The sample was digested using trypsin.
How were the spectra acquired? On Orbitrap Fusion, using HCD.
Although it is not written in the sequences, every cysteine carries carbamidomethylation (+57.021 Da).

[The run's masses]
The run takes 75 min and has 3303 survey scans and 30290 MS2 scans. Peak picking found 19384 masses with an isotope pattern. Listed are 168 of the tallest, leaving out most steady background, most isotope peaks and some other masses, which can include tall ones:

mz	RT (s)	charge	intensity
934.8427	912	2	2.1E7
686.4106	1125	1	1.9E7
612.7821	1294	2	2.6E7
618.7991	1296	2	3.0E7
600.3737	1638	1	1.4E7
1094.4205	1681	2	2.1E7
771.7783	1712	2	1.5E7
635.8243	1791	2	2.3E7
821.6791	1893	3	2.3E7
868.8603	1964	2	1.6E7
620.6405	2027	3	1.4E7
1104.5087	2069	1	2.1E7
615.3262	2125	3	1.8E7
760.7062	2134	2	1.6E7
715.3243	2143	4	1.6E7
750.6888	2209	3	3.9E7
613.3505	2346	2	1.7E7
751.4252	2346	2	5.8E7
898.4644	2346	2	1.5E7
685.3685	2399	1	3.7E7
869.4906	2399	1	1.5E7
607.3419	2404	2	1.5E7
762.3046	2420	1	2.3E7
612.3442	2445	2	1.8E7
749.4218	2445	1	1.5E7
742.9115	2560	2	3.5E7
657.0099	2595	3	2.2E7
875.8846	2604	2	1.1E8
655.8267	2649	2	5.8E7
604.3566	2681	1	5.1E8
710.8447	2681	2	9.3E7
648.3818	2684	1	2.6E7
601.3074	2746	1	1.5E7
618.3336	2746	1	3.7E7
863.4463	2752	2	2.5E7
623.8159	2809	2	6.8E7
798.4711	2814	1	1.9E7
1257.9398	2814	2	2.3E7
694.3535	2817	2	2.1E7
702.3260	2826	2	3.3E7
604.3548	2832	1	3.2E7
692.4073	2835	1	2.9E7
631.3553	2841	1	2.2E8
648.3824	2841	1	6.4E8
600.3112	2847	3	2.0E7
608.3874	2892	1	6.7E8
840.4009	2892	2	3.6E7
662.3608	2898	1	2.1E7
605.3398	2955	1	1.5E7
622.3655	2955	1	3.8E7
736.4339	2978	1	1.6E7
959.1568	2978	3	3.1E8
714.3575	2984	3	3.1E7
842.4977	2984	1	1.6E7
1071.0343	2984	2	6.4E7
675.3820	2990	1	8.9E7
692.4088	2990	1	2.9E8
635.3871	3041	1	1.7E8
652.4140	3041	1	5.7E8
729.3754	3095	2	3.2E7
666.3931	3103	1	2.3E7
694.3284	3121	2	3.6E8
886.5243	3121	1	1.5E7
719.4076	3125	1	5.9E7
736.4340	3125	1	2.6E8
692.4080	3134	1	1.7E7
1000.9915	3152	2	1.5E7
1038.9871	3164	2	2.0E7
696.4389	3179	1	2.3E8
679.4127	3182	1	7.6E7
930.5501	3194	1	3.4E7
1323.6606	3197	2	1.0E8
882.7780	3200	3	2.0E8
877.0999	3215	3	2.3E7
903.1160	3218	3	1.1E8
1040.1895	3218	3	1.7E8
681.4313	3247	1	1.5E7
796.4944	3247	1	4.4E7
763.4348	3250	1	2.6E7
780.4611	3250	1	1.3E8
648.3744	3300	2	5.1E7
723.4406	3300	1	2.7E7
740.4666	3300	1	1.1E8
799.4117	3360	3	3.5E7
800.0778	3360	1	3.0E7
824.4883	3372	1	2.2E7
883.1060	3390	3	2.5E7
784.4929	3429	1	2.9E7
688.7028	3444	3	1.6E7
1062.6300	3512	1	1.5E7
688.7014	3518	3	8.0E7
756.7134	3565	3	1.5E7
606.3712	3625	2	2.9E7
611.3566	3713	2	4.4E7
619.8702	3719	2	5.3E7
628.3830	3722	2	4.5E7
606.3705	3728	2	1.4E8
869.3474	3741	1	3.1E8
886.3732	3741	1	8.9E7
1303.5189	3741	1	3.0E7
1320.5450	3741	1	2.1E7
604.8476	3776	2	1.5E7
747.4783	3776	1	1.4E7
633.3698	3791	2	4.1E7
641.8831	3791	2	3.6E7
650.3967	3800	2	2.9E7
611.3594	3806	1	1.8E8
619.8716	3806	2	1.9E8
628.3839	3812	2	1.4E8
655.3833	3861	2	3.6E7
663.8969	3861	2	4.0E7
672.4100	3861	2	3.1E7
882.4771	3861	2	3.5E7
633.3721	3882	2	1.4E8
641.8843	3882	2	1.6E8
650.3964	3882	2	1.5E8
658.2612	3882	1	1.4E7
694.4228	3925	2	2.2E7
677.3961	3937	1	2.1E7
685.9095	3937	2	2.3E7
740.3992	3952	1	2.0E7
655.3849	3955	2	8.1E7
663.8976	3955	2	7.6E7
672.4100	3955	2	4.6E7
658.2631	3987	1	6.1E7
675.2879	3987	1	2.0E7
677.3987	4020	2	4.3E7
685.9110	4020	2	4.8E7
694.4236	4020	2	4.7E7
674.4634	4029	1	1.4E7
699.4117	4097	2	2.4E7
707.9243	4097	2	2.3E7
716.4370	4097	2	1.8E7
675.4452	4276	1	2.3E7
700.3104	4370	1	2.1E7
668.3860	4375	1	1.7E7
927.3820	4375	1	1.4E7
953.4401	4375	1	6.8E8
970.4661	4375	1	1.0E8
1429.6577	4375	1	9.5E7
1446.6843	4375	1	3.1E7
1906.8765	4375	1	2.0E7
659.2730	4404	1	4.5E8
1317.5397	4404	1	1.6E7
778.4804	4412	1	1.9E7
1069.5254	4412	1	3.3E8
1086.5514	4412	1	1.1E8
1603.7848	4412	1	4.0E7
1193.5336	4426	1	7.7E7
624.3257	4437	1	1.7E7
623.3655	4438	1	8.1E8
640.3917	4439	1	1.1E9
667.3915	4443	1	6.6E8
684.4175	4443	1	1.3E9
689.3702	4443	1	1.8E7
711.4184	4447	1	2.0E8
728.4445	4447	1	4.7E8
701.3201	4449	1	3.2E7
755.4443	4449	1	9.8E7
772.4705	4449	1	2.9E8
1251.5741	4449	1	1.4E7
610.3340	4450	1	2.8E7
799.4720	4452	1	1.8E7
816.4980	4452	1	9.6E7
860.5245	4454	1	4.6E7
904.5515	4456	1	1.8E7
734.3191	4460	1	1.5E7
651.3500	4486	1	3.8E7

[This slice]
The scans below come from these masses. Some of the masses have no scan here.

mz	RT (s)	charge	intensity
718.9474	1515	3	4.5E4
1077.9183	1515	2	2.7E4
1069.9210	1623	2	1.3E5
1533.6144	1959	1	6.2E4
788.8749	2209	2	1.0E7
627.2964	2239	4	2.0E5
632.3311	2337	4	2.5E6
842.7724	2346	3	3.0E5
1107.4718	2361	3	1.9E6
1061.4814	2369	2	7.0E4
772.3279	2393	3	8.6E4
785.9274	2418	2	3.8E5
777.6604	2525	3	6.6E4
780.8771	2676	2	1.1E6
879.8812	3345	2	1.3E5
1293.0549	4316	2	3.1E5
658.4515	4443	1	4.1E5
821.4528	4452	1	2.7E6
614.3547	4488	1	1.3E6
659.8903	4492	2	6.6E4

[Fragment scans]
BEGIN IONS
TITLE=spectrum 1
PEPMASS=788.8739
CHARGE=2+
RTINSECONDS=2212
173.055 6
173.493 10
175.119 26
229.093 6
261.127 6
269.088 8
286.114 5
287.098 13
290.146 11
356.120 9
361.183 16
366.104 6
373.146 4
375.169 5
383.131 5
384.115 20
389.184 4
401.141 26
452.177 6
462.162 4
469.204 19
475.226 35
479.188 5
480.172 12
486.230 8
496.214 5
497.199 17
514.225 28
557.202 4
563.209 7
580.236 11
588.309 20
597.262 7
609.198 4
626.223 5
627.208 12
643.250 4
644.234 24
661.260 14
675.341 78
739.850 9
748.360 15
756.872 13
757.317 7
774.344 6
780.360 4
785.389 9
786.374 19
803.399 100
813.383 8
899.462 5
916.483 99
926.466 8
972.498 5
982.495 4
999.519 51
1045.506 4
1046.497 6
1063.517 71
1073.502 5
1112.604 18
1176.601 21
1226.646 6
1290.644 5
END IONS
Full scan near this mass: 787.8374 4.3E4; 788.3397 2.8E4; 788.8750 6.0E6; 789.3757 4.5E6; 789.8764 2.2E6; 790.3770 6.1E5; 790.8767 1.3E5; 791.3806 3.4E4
Assignment: DGNNLM[Oxidation]IQSLNADR (prob. 0.99)
Fragment ions:
173.055  b2
175.119  y1
229.093  int. NN
261.127  int. LM[Oxidation]
269.088  b3-18
286.114  int. GNN
287.098  b3
290.146  y2
361.183  y3
373.146  a4
375.169  int. NLM[Oxidation]
383.131  b4-18
384.115  b4-17
389.184  int. M[Oxidation]IQ
401.141  b4
475.226  y4
486.230  a5
496.214  b5-18
497.199  b5-17
514.225  b5
588.309  y5
597.262  b6-64
643.250  b6-18
644.234  b6-17
661.260  b6
675.341  y6
756.872  precursor-64^2+
757.317  b7-17
774.344  b7
780.360  precursor-17^2+
785.389  y7-18
786.374  y7-17
803.399  y7
899.462  y8-17
916.483  y8
999.519  y9-64
1045.506  y9-18
1046.497  y9-17
1063.517  y9
1112.604  y10-64
1176.601  y10
1226.646  y11-64
1290.644  y11

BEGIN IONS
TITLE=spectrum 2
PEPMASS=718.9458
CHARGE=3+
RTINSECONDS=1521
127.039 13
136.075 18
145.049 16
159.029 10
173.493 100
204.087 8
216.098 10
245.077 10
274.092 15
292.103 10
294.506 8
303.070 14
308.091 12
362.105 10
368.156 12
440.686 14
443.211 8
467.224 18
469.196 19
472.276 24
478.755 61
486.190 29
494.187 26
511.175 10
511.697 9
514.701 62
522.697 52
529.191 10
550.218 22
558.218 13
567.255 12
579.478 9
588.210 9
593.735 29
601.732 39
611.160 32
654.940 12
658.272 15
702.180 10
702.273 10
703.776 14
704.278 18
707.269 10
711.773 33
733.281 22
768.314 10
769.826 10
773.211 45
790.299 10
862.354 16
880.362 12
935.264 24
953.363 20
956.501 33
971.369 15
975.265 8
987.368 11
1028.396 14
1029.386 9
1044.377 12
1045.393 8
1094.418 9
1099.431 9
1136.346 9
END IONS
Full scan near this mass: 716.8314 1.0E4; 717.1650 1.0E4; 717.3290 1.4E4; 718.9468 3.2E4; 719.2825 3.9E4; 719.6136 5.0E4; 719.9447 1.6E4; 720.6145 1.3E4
Assignment: EDSCQLGYSAGPCM[Dioxidation]GM[Oxidation]TSR (prob. 0.90)
Fragment ions:
136.075  Imm-Y
216.098  int. SAG
245.077  b2
494.187  y8^2+
522.697  y9^2+
558.218  y10^2+
567.255  y5
601.732  y11^2+
711.773  y13^2+
733.281  b6
768.314  y14^2+
790.299  b7
953.363  b8
987.368  y8

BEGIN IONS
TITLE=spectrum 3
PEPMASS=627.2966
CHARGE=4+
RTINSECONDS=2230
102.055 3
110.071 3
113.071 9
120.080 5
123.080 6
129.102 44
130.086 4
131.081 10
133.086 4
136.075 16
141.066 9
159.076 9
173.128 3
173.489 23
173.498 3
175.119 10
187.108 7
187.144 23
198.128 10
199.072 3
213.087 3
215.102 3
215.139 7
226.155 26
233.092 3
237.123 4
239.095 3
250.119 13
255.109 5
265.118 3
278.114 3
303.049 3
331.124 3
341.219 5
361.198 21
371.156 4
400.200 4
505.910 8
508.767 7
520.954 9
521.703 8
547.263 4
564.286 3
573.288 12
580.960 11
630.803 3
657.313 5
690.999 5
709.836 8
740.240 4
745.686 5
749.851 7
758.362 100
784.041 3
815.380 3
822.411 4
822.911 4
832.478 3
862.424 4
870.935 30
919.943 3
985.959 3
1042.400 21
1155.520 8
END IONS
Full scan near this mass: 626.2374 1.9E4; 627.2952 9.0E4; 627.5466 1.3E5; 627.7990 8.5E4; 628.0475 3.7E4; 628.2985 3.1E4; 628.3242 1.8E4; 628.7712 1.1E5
Assignment: GTNYTNDPKPGTDEALERGEWR (prob. 0.99)
Fragment ions:
102.055  Imm-E
131.081  a2
136.075  Imm-Y
141.066  b2-18
159.076  b2
175.119  y1
213.087  int. DP
226.155  int. PK
237.123  int. YT-28
250.119  int. NY-28
255.109  b3-18
265.118  int. YT
278.114  int. NY
331.124  int. TND
361.198  y2
371.156  int. PGTD
505.910  y13^3+
508.767  y8^2+
547.263  y4
564.286  y9-18^2+
573.288  y9^2+
580.960  y15^3+
630.803  y10^2+
657.313  y17^3+
690.999  y18^3+
709.836  y12^2+
749.851  y13-17^2+
758.362  y13^2+
815.380  y6-17
822.411  y14^2+
822.911  y14^2+ iso1
862.424  y15-17^2+
870.935  y15^2+
919.943  y16-17^2+

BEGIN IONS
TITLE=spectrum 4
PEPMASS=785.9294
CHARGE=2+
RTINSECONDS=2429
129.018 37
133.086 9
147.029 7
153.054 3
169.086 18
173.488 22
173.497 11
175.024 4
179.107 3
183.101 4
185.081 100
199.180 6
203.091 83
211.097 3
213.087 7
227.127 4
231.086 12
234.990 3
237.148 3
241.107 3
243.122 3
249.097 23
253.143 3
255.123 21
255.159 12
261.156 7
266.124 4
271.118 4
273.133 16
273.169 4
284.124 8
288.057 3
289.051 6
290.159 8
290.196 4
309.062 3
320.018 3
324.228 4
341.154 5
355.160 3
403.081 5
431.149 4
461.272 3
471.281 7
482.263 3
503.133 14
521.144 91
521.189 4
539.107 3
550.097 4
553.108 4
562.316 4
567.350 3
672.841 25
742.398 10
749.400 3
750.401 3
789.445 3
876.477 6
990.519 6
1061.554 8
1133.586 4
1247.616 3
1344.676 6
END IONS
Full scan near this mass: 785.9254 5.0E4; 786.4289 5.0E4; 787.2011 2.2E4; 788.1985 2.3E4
Assignment: LLPDAANSNITSIGGK (prob. 0.90)
Fragment ions:
199.180  a2
261.156  y3
324.228  b3
461.272  y5
562.316  y6
672.841  y14^2+
789.445  y8
876.477  y9
990.519  y10
1061.554  y11
1247.616  y13
1344.676  y14

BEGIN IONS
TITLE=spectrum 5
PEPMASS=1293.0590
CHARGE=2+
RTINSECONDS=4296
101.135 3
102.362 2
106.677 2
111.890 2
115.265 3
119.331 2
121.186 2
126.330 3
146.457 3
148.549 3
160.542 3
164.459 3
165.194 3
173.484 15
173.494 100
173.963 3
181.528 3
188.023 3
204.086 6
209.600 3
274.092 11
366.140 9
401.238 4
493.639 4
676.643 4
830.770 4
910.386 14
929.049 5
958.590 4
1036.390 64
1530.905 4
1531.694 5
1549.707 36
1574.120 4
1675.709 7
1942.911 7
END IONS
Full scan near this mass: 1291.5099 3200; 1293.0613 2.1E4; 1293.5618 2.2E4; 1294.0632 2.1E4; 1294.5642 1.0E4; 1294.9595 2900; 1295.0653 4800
Assignment: GVPWCFYPNTIDVPPEEECEF (prob. 0.60) / none of these (prob. 0.40)
Fragment ions:
910.386  b7
1036.390  y8
1531.694  b13-18
1549.707  b13
1675.709  y14

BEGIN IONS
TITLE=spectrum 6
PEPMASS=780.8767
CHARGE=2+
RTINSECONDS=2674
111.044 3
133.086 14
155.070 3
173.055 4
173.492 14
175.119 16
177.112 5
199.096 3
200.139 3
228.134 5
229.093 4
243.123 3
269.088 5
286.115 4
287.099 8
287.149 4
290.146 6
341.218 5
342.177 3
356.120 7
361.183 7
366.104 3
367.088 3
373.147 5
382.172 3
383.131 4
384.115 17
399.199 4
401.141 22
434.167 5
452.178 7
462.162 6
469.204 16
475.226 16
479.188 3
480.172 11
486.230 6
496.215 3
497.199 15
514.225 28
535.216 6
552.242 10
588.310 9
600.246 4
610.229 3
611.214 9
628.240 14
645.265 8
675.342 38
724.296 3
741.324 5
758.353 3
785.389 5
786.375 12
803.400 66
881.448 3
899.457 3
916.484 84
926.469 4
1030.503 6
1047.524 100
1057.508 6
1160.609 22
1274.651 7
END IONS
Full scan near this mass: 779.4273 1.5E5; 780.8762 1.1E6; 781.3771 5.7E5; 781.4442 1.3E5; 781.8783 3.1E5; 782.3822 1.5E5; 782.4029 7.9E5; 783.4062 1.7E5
Relative to scan 1, the neutral mass is about 15.99 Da lighter. The peaks in common include scan 1's y1, y2, y3, y4, y5, y6, y7 and y8. Shifted by that mass: that scan's b6 to 645.265, b7 to 758.353, y9 to 1047.524, y10 to 1160.609, y11 to 1274.651.
Assignment: DGNNLMIQSLNADR (prob. 0.99)
Fragment ions:
173.055  b2
175.119  y1
200.139  int. NL-28
228.134  int. NL
229.093  int. NN
269.088  b3-18
286.115  int. GNN
287.099  b3
290.146  y2
342.177  int. NNL
361.183  y3
373.147  a4
383.131  b4-18
384.115  b4-17
399.199  int. GNNL
401.141  b4
475.226  y4
486.230  a5
496.215  b5-18
497.199  b5-17
514.225  b5
588.310  y5
628.240  b6-17
645.265  b6
675.342  y6
741.324  b7-17
758.353  b7
785.389  y7-18
786.375  y7-17
803.400  y7
899.457  y8-17
916.484  y8
1030.503  y9-17
1047.524  y9
1160.609  y10
1274.651  y11

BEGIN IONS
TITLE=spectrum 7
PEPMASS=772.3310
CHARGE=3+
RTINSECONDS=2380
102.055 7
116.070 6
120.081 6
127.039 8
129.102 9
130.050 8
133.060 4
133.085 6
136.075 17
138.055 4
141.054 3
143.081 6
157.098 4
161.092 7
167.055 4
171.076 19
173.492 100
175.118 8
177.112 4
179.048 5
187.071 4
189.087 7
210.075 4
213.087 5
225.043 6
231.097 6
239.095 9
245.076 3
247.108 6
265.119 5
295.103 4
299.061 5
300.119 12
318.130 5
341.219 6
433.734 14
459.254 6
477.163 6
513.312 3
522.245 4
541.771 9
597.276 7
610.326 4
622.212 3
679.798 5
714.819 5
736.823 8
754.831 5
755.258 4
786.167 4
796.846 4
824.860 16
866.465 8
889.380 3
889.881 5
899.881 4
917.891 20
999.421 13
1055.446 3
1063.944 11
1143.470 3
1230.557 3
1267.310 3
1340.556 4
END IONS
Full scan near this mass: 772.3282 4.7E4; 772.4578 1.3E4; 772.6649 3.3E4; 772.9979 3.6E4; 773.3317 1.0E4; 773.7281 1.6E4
Assignment: STEYGEGYACDTDLRGW[Oxidation]YR (prob. 0.70) / none of these (prob. 0.30)
Fragment ions:
102.055  Imm-E
136.075  Imm-Y
161.092  a2
171.076  b2-18
175.118  y1
189.087  b2
300.119  b3-18
318.130  b3
433.734  y6^2+
522.245  y3-18
541.771  y8^2+
597.276  y4
714.819  y11^2+
824.860  y13^2+
866.465  y6
889.380  y14^2+
889.881  y14^2+ iso1
917.891  y15^2+
999.421  y16^2+
1063.944  y17^2+
1340.556  y10-17

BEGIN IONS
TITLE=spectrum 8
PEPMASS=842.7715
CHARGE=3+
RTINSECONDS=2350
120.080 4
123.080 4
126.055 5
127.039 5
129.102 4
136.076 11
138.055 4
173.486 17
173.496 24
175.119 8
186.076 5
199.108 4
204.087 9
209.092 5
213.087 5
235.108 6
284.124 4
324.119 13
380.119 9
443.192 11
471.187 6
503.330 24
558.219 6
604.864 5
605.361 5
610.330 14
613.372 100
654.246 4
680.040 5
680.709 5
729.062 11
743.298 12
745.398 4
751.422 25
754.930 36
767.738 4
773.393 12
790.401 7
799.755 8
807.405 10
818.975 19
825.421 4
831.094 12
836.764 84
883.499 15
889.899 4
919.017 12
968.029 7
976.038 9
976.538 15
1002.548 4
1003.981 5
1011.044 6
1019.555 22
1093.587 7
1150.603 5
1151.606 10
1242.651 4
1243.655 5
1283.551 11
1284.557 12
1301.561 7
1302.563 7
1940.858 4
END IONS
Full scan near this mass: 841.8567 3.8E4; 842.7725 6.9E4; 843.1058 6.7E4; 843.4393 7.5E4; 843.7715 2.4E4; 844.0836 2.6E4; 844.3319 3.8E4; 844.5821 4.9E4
Assignment: EPDFSNAEKPADIRQPIDKVTR (prob. 0.90)
Fragment ions:
120.080  Imm-F
175.119  y1
199.108  a2
209.092  b2-18
213.087  int. PD
235.108  int. FS
284.124  int. PAD
324.119  b3-18
471.187  b4-18
503.330  y4
558.219  b5-18
604.864  y10-17^2+
605.361  y10-17^2+ iso1
613.372  y10^2+
729.062  y19^3+
743.298  b7-18
754.930  y13^2+
799.755  y21^3+
818.975  y14^2+
836.764  precursor-18^3+
883.499  y15^2+
919.017  y16^2+
976.038  y17^2+
976.538  y17^2+ iso1
1003.981  b18-17^2+
1011.044  y18-17^2+
1019.555  y18^2+
1150.603  y20^2+
1283.551  b12-18
1284.557  b12-18 iso1
1301.561  b12
1302.563  b12 iso1

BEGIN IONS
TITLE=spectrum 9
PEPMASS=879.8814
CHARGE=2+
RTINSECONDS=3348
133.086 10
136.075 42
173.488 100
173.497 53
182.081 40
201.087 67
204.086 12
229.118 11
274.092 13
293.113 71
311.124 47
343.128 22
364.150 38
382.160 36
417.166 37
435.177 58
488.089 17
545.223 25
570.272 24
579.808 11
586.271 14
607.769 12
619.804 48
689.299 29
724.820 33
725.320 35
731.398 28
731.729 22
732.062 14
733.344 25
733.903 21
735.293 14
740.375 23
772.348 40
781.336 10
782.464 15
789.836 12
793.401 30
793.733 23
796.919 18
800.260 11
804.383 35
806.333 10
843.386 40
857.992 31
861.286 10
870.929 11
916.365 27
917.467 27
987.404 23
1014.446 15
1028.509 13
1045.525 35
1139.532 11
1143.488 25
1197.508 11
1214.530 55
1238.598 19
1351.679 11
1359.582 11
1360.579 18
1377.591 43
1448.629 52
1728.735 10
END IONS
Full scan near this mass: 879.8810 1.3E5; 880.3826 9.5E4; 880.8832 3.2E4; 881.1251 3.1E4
Assignment: VELEDWAGNEAYAEY (prob. 0.99)
Fragment ions:
136.075  Imm-Y
182.081  y1
229.118  b2
293.113  y2-18
311.124  y2
364.150  y3-18
382.160  y3
545.223  y4
586.271  b5
772.348  b6
843.386  b7
916.365  y8
987.404  y9
1014.446  b9
1143.488  b10
1197.508  b11-17
1214.530  b11
1359.582  b12-18
1377.591  b12
1448.629  b13

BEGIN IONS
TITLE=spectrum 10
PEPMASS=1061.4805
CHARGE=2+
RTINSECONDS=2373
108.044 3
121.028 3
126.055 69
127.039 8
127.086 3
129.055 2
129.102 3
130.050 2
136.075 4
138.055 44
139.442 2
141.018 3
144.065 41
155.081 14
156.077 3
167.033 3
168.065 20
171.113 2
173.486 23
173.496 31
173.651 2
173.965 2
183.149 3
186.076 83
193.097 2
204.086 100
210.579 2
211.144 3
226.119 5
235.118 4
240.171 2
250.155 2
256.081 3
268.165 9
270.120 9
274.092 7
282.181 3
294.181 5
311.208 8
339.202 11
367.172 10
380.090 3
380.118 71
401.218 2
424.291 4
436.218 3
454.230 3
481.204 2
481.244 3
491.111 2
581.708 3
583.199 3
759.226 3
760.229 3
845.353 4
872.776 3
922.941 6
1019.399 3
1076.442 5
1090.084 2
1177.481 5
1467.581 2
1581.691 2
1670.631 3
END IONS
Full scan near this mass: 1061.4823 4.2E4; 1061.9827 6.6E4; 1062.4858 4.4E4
Assignment: GPLAIDAGSYTGSSGGYNSPHN (prob. 0.90)
Fragment ions:
127.086  a2
136.075  Imm-Y
155.081  b2
240.171  a3
250.155  b3-18
268.165  b3
270.120  y2
311.208  a4
339.202  b4
367.172  y3
845.353  y8
1076.442  y11
1177.481  y12
1467.581  y15-17

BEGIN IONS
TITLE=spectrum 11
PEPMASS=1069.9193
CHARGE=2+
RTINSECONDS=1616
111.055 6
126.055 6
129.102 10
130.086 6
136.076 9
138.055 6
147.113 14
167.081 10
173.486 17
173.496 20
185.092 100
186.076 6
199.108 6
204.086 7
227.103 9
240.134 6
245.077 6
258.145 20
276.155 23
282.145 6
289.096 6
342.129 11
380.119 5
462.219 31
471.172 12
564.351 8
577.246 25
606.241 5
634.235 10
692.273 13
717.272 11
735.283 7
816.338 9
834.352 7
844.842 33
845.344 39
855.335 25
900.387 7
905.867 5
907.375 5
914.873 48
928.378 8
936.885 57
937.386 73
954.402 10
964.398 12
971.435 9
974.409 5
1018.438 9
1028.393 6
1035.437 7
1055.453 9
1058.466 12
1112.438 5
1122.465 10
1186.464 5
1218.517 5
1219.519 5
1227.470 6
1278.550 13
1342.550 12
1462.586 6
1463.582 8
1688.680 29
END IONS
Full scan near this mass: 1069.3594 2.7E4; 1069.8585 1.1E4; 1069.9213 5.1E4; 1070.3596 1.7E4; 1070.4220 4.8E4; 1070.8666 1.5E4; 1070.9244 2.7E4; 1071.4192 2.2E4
Assignment: no peptide assigned

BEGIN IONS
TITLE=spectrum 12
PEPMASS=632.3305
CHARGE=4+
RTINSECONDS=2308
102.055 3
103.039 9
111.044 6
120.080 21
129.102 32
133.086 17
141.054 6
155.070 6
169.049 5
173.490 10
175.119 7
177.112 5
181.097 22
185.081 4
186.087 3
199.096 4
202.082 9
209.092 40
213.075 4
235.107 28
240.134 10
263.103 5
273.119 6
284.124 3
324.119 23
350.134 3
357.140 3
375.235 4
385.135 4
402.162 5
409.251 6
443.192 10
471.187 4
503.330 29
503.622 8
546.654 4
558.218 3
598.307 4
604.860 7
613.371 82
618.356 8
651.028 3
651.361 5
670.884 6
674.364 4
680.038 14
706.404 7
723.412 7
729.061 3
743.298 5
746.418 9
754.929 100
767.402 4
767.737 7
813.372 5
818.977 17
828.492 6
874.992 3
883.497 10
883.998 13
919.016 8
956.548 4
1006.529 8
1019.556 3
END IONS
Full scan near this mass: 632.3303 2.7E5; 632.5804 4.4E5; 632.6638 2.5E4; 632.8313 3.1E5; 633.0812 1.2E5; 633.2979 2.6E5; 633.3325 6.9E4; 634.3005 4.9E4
Same neutral mass as scan 8, in a different charge state. Shared peaks include scan 8's y4, y10^2+, y13^2+, y14^2+, y15^2+, y16^2+, y18^2+ and y19^3+.
Assignment: EPDFSNAEKPADIRQPIDKVTR (prob. 0.99)
Fragment ions:
102.055  a1
120.080  Imm-F
175.119  y1
186.087  int. NA
202.082  int. SN
209.092  b2-18
235.107  int. FS
263.103  int. DF
273.119  int. SNA
284.124  int. PAD
324.119  b3-18
350.134  int. DFS
375.235  y3
402.162  int. SNAE
409.251  y10^3+
471.187  b4-18
503.330  y4
503.622  y13^3+
558.218  b5-18
604.860  y10-17^2+
613.371  y10^2+
618.356  y5
651.028  y17^3+
651.361  y17^3+ iso1
670.884  y11^2+
680.038  y18^3+
706.404  y12^2+
729.061  y19^3+
743.298  b7-18
746.418  y13-17^2+
754.929  y13^2+
767.402  y20^3+
767.737  y20^3+ iso1
818.977  y14^2+
828.492  y7
874.992  y15-17^2+
883.497  y15^2+
883.998  y15^2+ iso1
919.016  y16^2+
956.548  y8
1019.556  y18^2+

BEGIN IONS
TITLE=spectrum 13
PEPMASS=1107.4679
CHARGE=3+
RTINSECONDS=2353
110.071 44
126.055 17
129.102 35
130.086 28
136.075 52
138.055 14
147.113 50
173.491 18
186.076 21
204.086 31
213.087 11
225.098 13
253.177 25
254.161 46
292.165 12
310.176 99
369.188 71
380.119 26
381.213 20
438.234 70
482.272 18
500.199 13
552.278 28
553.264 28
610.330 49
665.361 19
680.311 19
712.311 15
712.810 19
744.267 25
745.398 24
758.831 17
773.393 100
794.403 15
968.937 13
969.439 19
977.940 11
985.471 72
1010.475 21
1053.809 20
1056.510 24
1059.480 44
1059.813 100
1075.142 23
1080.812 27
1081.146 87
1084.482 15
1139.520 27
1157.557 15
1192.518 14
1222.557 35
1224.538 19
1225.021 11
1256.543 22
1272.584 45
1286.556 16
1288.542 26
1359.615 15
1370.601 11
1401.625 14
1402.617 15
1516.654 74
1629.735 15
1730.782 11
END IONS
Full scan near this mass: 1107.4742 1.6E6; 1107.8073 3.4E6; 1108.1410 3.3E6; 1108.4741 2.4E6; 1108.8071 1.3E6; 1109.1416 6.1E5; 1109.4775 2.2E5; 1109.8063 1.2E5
Assignment: none found

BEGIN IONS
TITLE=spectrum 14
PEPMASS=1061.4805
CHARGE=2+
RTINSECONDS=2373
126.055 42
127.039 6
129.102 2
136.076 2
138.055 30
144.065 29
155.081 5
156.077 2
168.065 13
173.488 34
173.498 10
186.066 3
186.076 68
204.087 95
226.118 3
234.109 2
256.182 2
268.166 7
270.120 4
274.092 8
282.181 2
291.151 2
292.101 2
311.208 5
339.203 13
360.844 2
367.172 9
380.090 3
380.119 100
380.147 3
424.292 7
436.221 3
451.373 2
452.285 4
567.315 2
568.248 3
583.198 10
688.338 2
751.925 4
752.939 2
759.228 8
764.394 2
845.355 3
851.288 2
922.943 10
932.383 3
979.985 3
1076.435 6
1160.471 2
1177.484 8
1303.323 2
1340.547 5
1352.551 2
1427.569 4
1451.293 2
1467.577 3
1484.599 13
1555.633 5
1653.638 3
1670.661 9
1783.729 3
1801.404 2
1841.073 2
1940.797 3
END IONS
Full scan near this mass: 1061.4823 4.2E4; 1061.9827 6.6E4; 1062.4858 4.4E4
Same precursor as scan 10 and at about the same time. Shared peaks include that scan's b2, b3, b4, y2, y3, y8, y11 and y12.
Assignment: GPLAIDAGSYTGSSGGYNSPHN (prob. 0.99)
Fragment ions:
136.076  Imm-Y
155.081  b2
268.166  b3
270.120  y2
311.208  a4
339.203  b4
367.172  y3
424.292  a5
452.285  b5
567.315  b6
568.248  y5
764.394  b9-18
845.355  y8
932.383  y9
1076.435  y11
1160.471  y12-17
1177.484  y12
1340.547  y13
1427.569  y14
1467.577  y15-17
1484.599  y15
1555.633  y16
1653.638  y17-17
1670.661  y17
1783.729  y18

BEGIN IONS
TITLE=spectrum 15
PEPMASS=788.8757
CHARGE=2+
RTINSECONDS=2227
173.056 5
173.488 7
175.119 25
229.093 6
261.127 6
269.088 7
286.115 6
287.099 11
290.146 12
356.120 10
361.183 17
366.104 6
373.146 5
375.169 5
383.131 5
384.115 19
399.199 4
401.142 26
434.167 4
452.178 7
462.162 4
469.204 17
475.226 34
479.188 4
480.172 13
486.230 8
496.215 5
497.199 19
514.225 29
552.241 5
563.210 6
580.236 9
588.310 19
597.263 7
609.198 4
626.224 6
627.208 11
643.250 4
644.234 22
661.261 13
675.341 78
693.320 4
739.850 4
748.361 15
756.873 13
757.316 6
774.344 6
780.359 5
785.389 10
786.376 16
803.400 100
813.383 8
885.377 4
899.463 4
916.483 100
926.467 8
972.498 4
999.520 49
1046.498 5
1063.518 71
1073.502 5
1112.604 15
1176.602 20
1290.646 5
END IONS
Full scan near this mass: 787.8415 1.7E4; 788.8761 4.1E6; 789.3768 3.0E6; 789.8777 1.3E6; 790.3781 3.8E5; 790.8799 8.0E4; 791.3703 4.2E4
The same precursor as scan 1 and at about the same time. Shared peaks include scan 1's y4, y5, y6, y7, y8, y9, y10 and y11.
Assignment: DGNNLM[Oxidation]IQSLNADR (prob. 0.99)
Fragment ions:
173.056  b2
175.119  y1
229.093  int. NN
261.127  int. LM[Oxidation]
269.088  b3-18
286.115  int. GNN
287.099  b3
290.146  y2
361.183  y3
373.146  a4
375.169  int. NLM[Oxidation]
383.131  b4-18
384.115  b4-17
399.199  int. GNNL
401.142  b4
475.226  y4
486.230  a5
496.215  b5-18
497.199  b5-17
514.225  b5
588.310  y5
597.263  b6-64
643.250  b6-18
644.234  b6-17
661.261  b6
675.341  y6
756.873  precursor-64^2+
757.316  b7-17
774.344  b7
780.359  precursor-17^2+
785.389  y7-18
786.376  y7-17
803.400  y7
885.377  b8-17
899.463  y8-17
916.483  y8
999.520  y9-64
1046.498  y9-17
1063.518  y9
1112.604  y10-64
1176.602  y10
1290.646  y11

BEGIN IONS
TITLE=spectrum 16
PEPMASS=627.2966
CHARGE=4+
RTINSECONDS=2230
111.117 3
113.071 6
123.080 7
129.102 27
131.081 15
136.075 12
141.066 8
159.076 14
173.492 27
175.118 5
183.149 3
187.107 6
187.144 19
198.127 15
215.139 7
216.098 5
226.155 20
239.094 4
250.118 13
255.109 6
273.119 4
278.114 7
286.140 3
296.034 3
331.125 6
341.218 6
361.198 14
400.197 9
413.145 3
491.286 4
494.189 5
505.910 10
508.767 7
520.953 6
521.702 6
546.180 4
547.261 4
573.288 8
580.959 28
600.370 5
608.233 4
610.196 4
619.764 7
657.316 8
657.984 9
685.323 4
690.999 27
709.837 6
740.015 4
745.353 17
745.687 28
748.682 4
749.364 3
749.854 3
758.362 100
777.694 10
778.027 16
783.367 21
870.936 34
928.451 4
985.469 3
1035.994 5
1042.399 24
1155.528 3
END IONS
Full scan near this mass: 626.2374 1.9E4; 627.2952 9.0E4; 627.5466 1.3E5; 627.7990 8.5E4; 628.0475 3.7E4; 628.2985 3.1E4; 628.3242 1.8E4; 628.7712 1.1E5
The same precursor as scan 3 and at about the same time. Shared peaks include that scan's y9^2+, y12^2+, y13^2+, y13^3+, y15^2+, y15^3+, y17^3+ and y18^3+.
Assignment: GTNYTNDPKPGTDEALERGEWR (prob. 0.99)
Fragment ions:
131.081  a2
136.075  Imm-Y
141.066  b2-18
159.076  b2
175.118  y1
216.098  int. TN
226.155  int. PK
250.118  int. NY-28
255.109  b3-18
273.119  b3
278.114  int. NY
331.125  int. TND
361.198  y2
494.189  int. YTND
505.910  y13^3+
508.767  y8^2+
547.261  y4
573.288  y9^2+
580.959  y15^3+
657.316  y17^3+
690.999  y18^3+
709.837  y12^2+
745.353  y19^3+
745.687  y19^3+ iso1
749.364  y13-18^2+
749.854  y13-17^2+
758.362  y13^2+
778.027  b21^3+
783.367  y20^3+
870.936  y15^2+
928.451  y16^2+
985.469  y17^2+
1035.994  y18^2+

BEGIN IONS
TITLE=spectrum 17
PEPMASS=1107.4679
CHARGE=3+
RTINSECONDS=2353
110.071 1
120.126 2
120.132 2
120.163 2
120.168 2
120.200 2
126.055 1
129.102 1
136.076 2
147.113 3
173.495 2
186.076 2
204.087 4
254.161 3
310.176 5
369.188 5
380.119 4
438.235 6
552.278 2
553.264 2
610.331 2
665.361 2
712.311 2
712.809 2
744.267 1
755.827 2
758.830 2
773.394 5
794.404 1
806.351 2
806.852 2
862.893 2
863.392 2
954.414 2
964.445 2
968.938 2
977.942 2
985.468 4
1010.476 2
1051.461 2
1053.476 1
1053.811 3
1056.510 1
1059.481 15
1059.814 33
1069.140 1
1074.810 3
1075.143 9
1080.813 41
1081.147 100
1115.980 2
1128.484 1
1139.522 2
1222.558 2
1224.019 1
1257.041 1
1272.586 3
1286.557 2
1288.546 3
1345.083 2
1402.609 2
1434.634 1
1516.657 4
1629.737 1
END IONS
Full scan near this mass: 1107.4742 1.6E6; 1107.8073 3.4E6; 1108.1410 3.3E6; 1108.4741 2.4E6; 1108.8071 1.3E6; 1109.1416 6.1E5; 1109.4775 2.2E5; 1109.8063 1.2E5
Assignment: unidentified

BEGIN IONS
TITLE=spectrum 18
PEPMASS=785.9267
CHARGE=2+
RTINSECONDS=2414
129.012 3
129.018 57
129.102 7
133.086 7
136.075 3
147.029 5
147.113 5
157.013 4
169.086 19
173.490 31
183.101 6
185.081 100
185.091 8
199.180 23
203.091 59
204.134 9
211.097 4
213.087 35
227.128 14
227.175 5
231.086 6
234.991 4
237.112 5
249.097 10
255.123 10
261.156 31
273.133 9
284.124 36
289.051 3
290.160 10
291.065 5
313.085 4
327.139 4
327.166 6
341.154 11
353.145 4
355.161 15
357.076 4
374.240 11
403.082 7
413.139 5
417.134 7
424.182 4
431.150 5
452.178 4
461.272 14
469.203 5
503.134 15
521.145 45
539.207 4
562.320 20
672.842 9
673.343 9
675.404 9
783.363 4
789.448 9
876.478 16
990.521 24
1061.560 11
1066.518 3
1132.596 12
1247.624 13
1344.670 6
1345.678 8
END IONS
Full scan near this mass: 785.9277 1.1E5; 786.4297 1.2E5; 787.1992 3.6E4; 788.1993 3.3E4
The same precursor as scan 4 and at about the same time. Shared peaks include that scan's y6, y8, y9, y10, y11, y13, y14 and y14^2+.
Assignment: LLPDAANSNITSIGGK (prob. 0.99)
Fragment ions:
129.102  y1-18
147.113  y1
199.180  a2
204.134  y2
227.175  b2
261.156  y3
284.124  int. PDA
355.161  int. PDAA
374.240  y4
461.272  y5
469.203  int. PDAAN
562.320  y6
672.842  y14^2+
673.343  y14^2+ iso1
675.404  y7
789.448  y8
876.478  y9
990.521  y10
1061.560  y11
1132.596  y12
1247.624  y13
1344.670  y14
1345.678  y14 iso1

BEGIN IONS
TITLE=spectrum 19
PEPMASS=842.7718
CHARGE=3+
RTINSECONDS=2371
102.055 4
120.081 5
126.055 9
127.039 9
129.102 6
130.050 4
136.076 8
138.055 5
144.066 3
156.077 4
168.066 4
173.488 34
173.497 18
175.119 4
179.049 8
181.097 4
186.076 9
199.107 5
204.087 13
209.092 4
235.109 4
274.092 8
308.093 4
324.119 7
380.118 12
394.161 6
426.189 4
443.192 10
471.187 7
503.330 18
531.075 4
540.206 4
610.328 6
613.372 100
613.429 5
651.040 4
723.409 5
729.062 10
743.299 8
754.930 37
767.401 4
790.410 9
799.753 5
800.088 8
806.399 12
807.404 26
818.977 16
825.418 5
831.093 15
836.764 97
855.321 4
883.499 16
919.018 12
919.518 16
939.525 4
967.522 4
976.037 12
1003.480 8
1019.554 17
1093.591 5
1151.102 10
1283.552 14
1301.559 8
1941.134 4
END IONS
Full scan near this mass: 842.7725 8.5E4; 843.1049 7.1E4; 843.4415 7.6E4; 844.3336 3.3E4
Same neutral mass as scan 12, in a different charge state. Shared peaks include that scan's y10^2+, y13^2+, y14^2+, y15^2+, y16^2+, y18^2+, y19^3+ and y20^3+.
Assignment: EPDFSNAEKPADIRQPIDKVTR (prob. 0.90)
Fragment ions:
102.055  a1
120.081  Imm-F
175.119  y1
199.107  a2
209.092  b2-18
235.109  int. FS
324.119  b3-18
471.187  b4-18
503.330  y4
613.372  y10^2+
729.062  y19^3+
743.299  b7-18
754.930  y13^2+
767.401  y20^3+
799.753  y21^3+
800.088  y21^3+ iso1
818.977  y14^2+
836.764  precursor-18^3+
883.499  y15^2+
919.018  y16^2+
919.518  y16^2+ iso1
939.525  y8-17
967.522  y17-17^2+
976.037  y17^2+
1003.480  b18-18^2+
1019.554  y18^2+
1283.552  b12-18
1301.559  b12

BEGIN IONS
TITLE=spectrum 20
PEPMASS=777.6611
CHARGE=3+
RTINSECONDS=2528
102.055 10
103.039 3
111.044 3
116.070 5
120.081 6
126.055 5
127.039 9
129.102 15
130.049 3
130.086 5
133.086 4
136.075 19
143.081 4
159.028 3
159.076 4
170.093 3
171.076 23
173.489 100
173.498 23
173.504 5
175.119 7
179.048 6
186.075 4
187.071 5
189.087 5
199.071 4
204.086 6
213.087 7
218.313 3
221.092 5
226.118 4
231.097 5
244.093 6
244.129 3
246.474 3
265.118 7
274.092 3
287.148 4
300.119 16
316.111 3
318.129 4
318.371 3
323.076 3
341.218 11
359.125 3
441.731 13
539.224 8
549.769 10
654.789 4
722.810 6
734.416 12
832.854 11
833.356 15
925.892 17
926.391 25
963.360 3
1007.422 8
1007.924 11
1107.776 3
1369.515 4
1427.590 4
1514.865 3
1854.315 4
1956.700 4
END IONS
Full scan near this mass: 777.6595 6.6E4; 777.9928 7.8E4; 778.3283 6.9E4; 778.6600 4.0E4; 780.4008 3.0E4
Assignment: STEYGEGYACDTDLRGW[Dioxidation]YR (prob. 0.35) / none of these (prob. 0.65)
Fragment ions:
102.055  Imm-E
136.075  Imm-Y
171.076  b2-18
175.119  y1
189.087  b2
244.093  int. GEG
300.119  b3-18
318.129  b3
441.731  y6^2+
539.224  y3-17
549.769  y8^2+
722.810  y11^2+
832.854  y13^2+
833.356  y13^2+ iso1
925.892  y15^2+
926.391  y15^2+ iso1
1007.422  y16^2+
1007.924  y16^2+ iso1
1427.590  y11-17

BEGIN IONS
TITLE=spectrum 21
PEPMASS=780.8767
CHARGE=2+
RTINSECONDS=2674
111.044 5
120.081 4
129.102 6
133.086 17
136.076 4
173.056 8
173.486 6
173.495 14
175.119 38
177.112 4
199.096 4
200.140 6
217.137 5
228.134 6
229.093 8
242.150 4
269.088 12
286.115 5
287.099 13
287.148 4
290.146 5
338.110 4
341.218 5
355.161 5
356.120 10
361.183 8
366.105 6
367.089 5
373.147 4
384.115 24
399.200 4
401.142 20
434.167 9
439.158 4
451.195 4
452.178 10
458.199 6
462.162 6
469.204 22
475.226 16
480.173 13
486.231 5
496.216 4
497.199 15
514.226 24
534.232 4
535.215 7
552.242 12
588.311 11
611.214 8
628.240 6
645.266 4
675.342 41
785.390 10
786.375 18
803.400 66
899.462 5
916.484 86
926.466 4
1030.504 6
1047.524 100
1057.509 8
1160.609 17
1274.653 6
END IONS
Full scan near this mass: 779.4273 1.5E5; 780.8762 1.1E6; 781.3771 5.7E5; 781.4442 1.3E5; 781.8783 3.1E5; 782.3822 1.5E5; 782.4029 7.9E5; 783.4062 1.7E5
The same precursor as scan 6 and at about the same time. Shared peaks include that scan's y4, y5, y6, y7, y8, y9, y10 and y11.
Assignment: DGNNLMIQSLNADR (prob. 0.99)
Fragment ions:
173.056  b2
175.119  y1
200.140  int. NL-28
228.134  int. NL
229.093  int. NN
242.150  int. IQ
269.088  b3-18
286.115  int. GNN
287.099  b3
290.146  y2
361.183  y3
373.147  a4
384.115  b4-17
399.200  int. GNNL
401.142  b4
458.199  y4-17
475.226  y4
486.231  a5
496.216  b5-18
497.199  b5-17
514.226  b5
588.311  y5
628.240  b6-17
645.266  b6
675.342  y6
785.390  y7-18
786.375  y7-17
803.400  y7
899.462  y8-17
916.484  y8
1030.504  y9-17
1047.524  y9
1160.609  y10
1274.653  y11

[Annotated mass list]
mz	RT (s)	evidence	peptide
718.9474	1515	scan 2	EDSCQLGYSAGPCM[Dioxidation]GM[Oxidation]TSR
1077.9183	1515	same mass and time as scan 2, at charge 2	EDSCQLGYSAGPCM[Dioxidation]GM[Oxidation]TSR
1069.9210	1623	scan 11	not assigned
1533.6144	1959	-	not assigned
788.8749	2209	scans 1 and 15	DGNNLM[Oxidation]IQSLNADR
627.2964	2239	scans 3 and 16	GTNYTNDPKPGTDEALERGEWR
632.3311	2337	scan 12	EPDFSNAEKPADIRQPIDKVTR
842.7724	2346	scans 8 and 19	EPDFSNAEKPADIRQPIDKVTR
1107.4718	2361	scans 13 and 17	not assigned
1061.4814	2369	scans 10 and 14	GPLAIDAGSYTGSSGGYNSPHN
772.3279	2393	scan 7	STEYGEGYACDTDLRGW[Oxidation]YR (uncertain)
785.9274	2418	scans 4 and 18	LLPDAANSNITSIGGK
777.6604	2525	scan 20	STEYGEGYACDTDLRGW[Dioxidation]YR (only a guess)
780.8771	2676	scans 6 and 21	DGNNLMIQSLNADR
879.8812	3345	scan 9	VELEDWAGNEAYAEY
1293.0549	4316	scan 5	GVPWCFYPNTIDVPPEEECEF (uncertain)
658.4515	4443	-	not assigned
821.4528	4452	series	likely a PEG-type polymer or detergent, one of a series 44.026 Da apart in neutral mass
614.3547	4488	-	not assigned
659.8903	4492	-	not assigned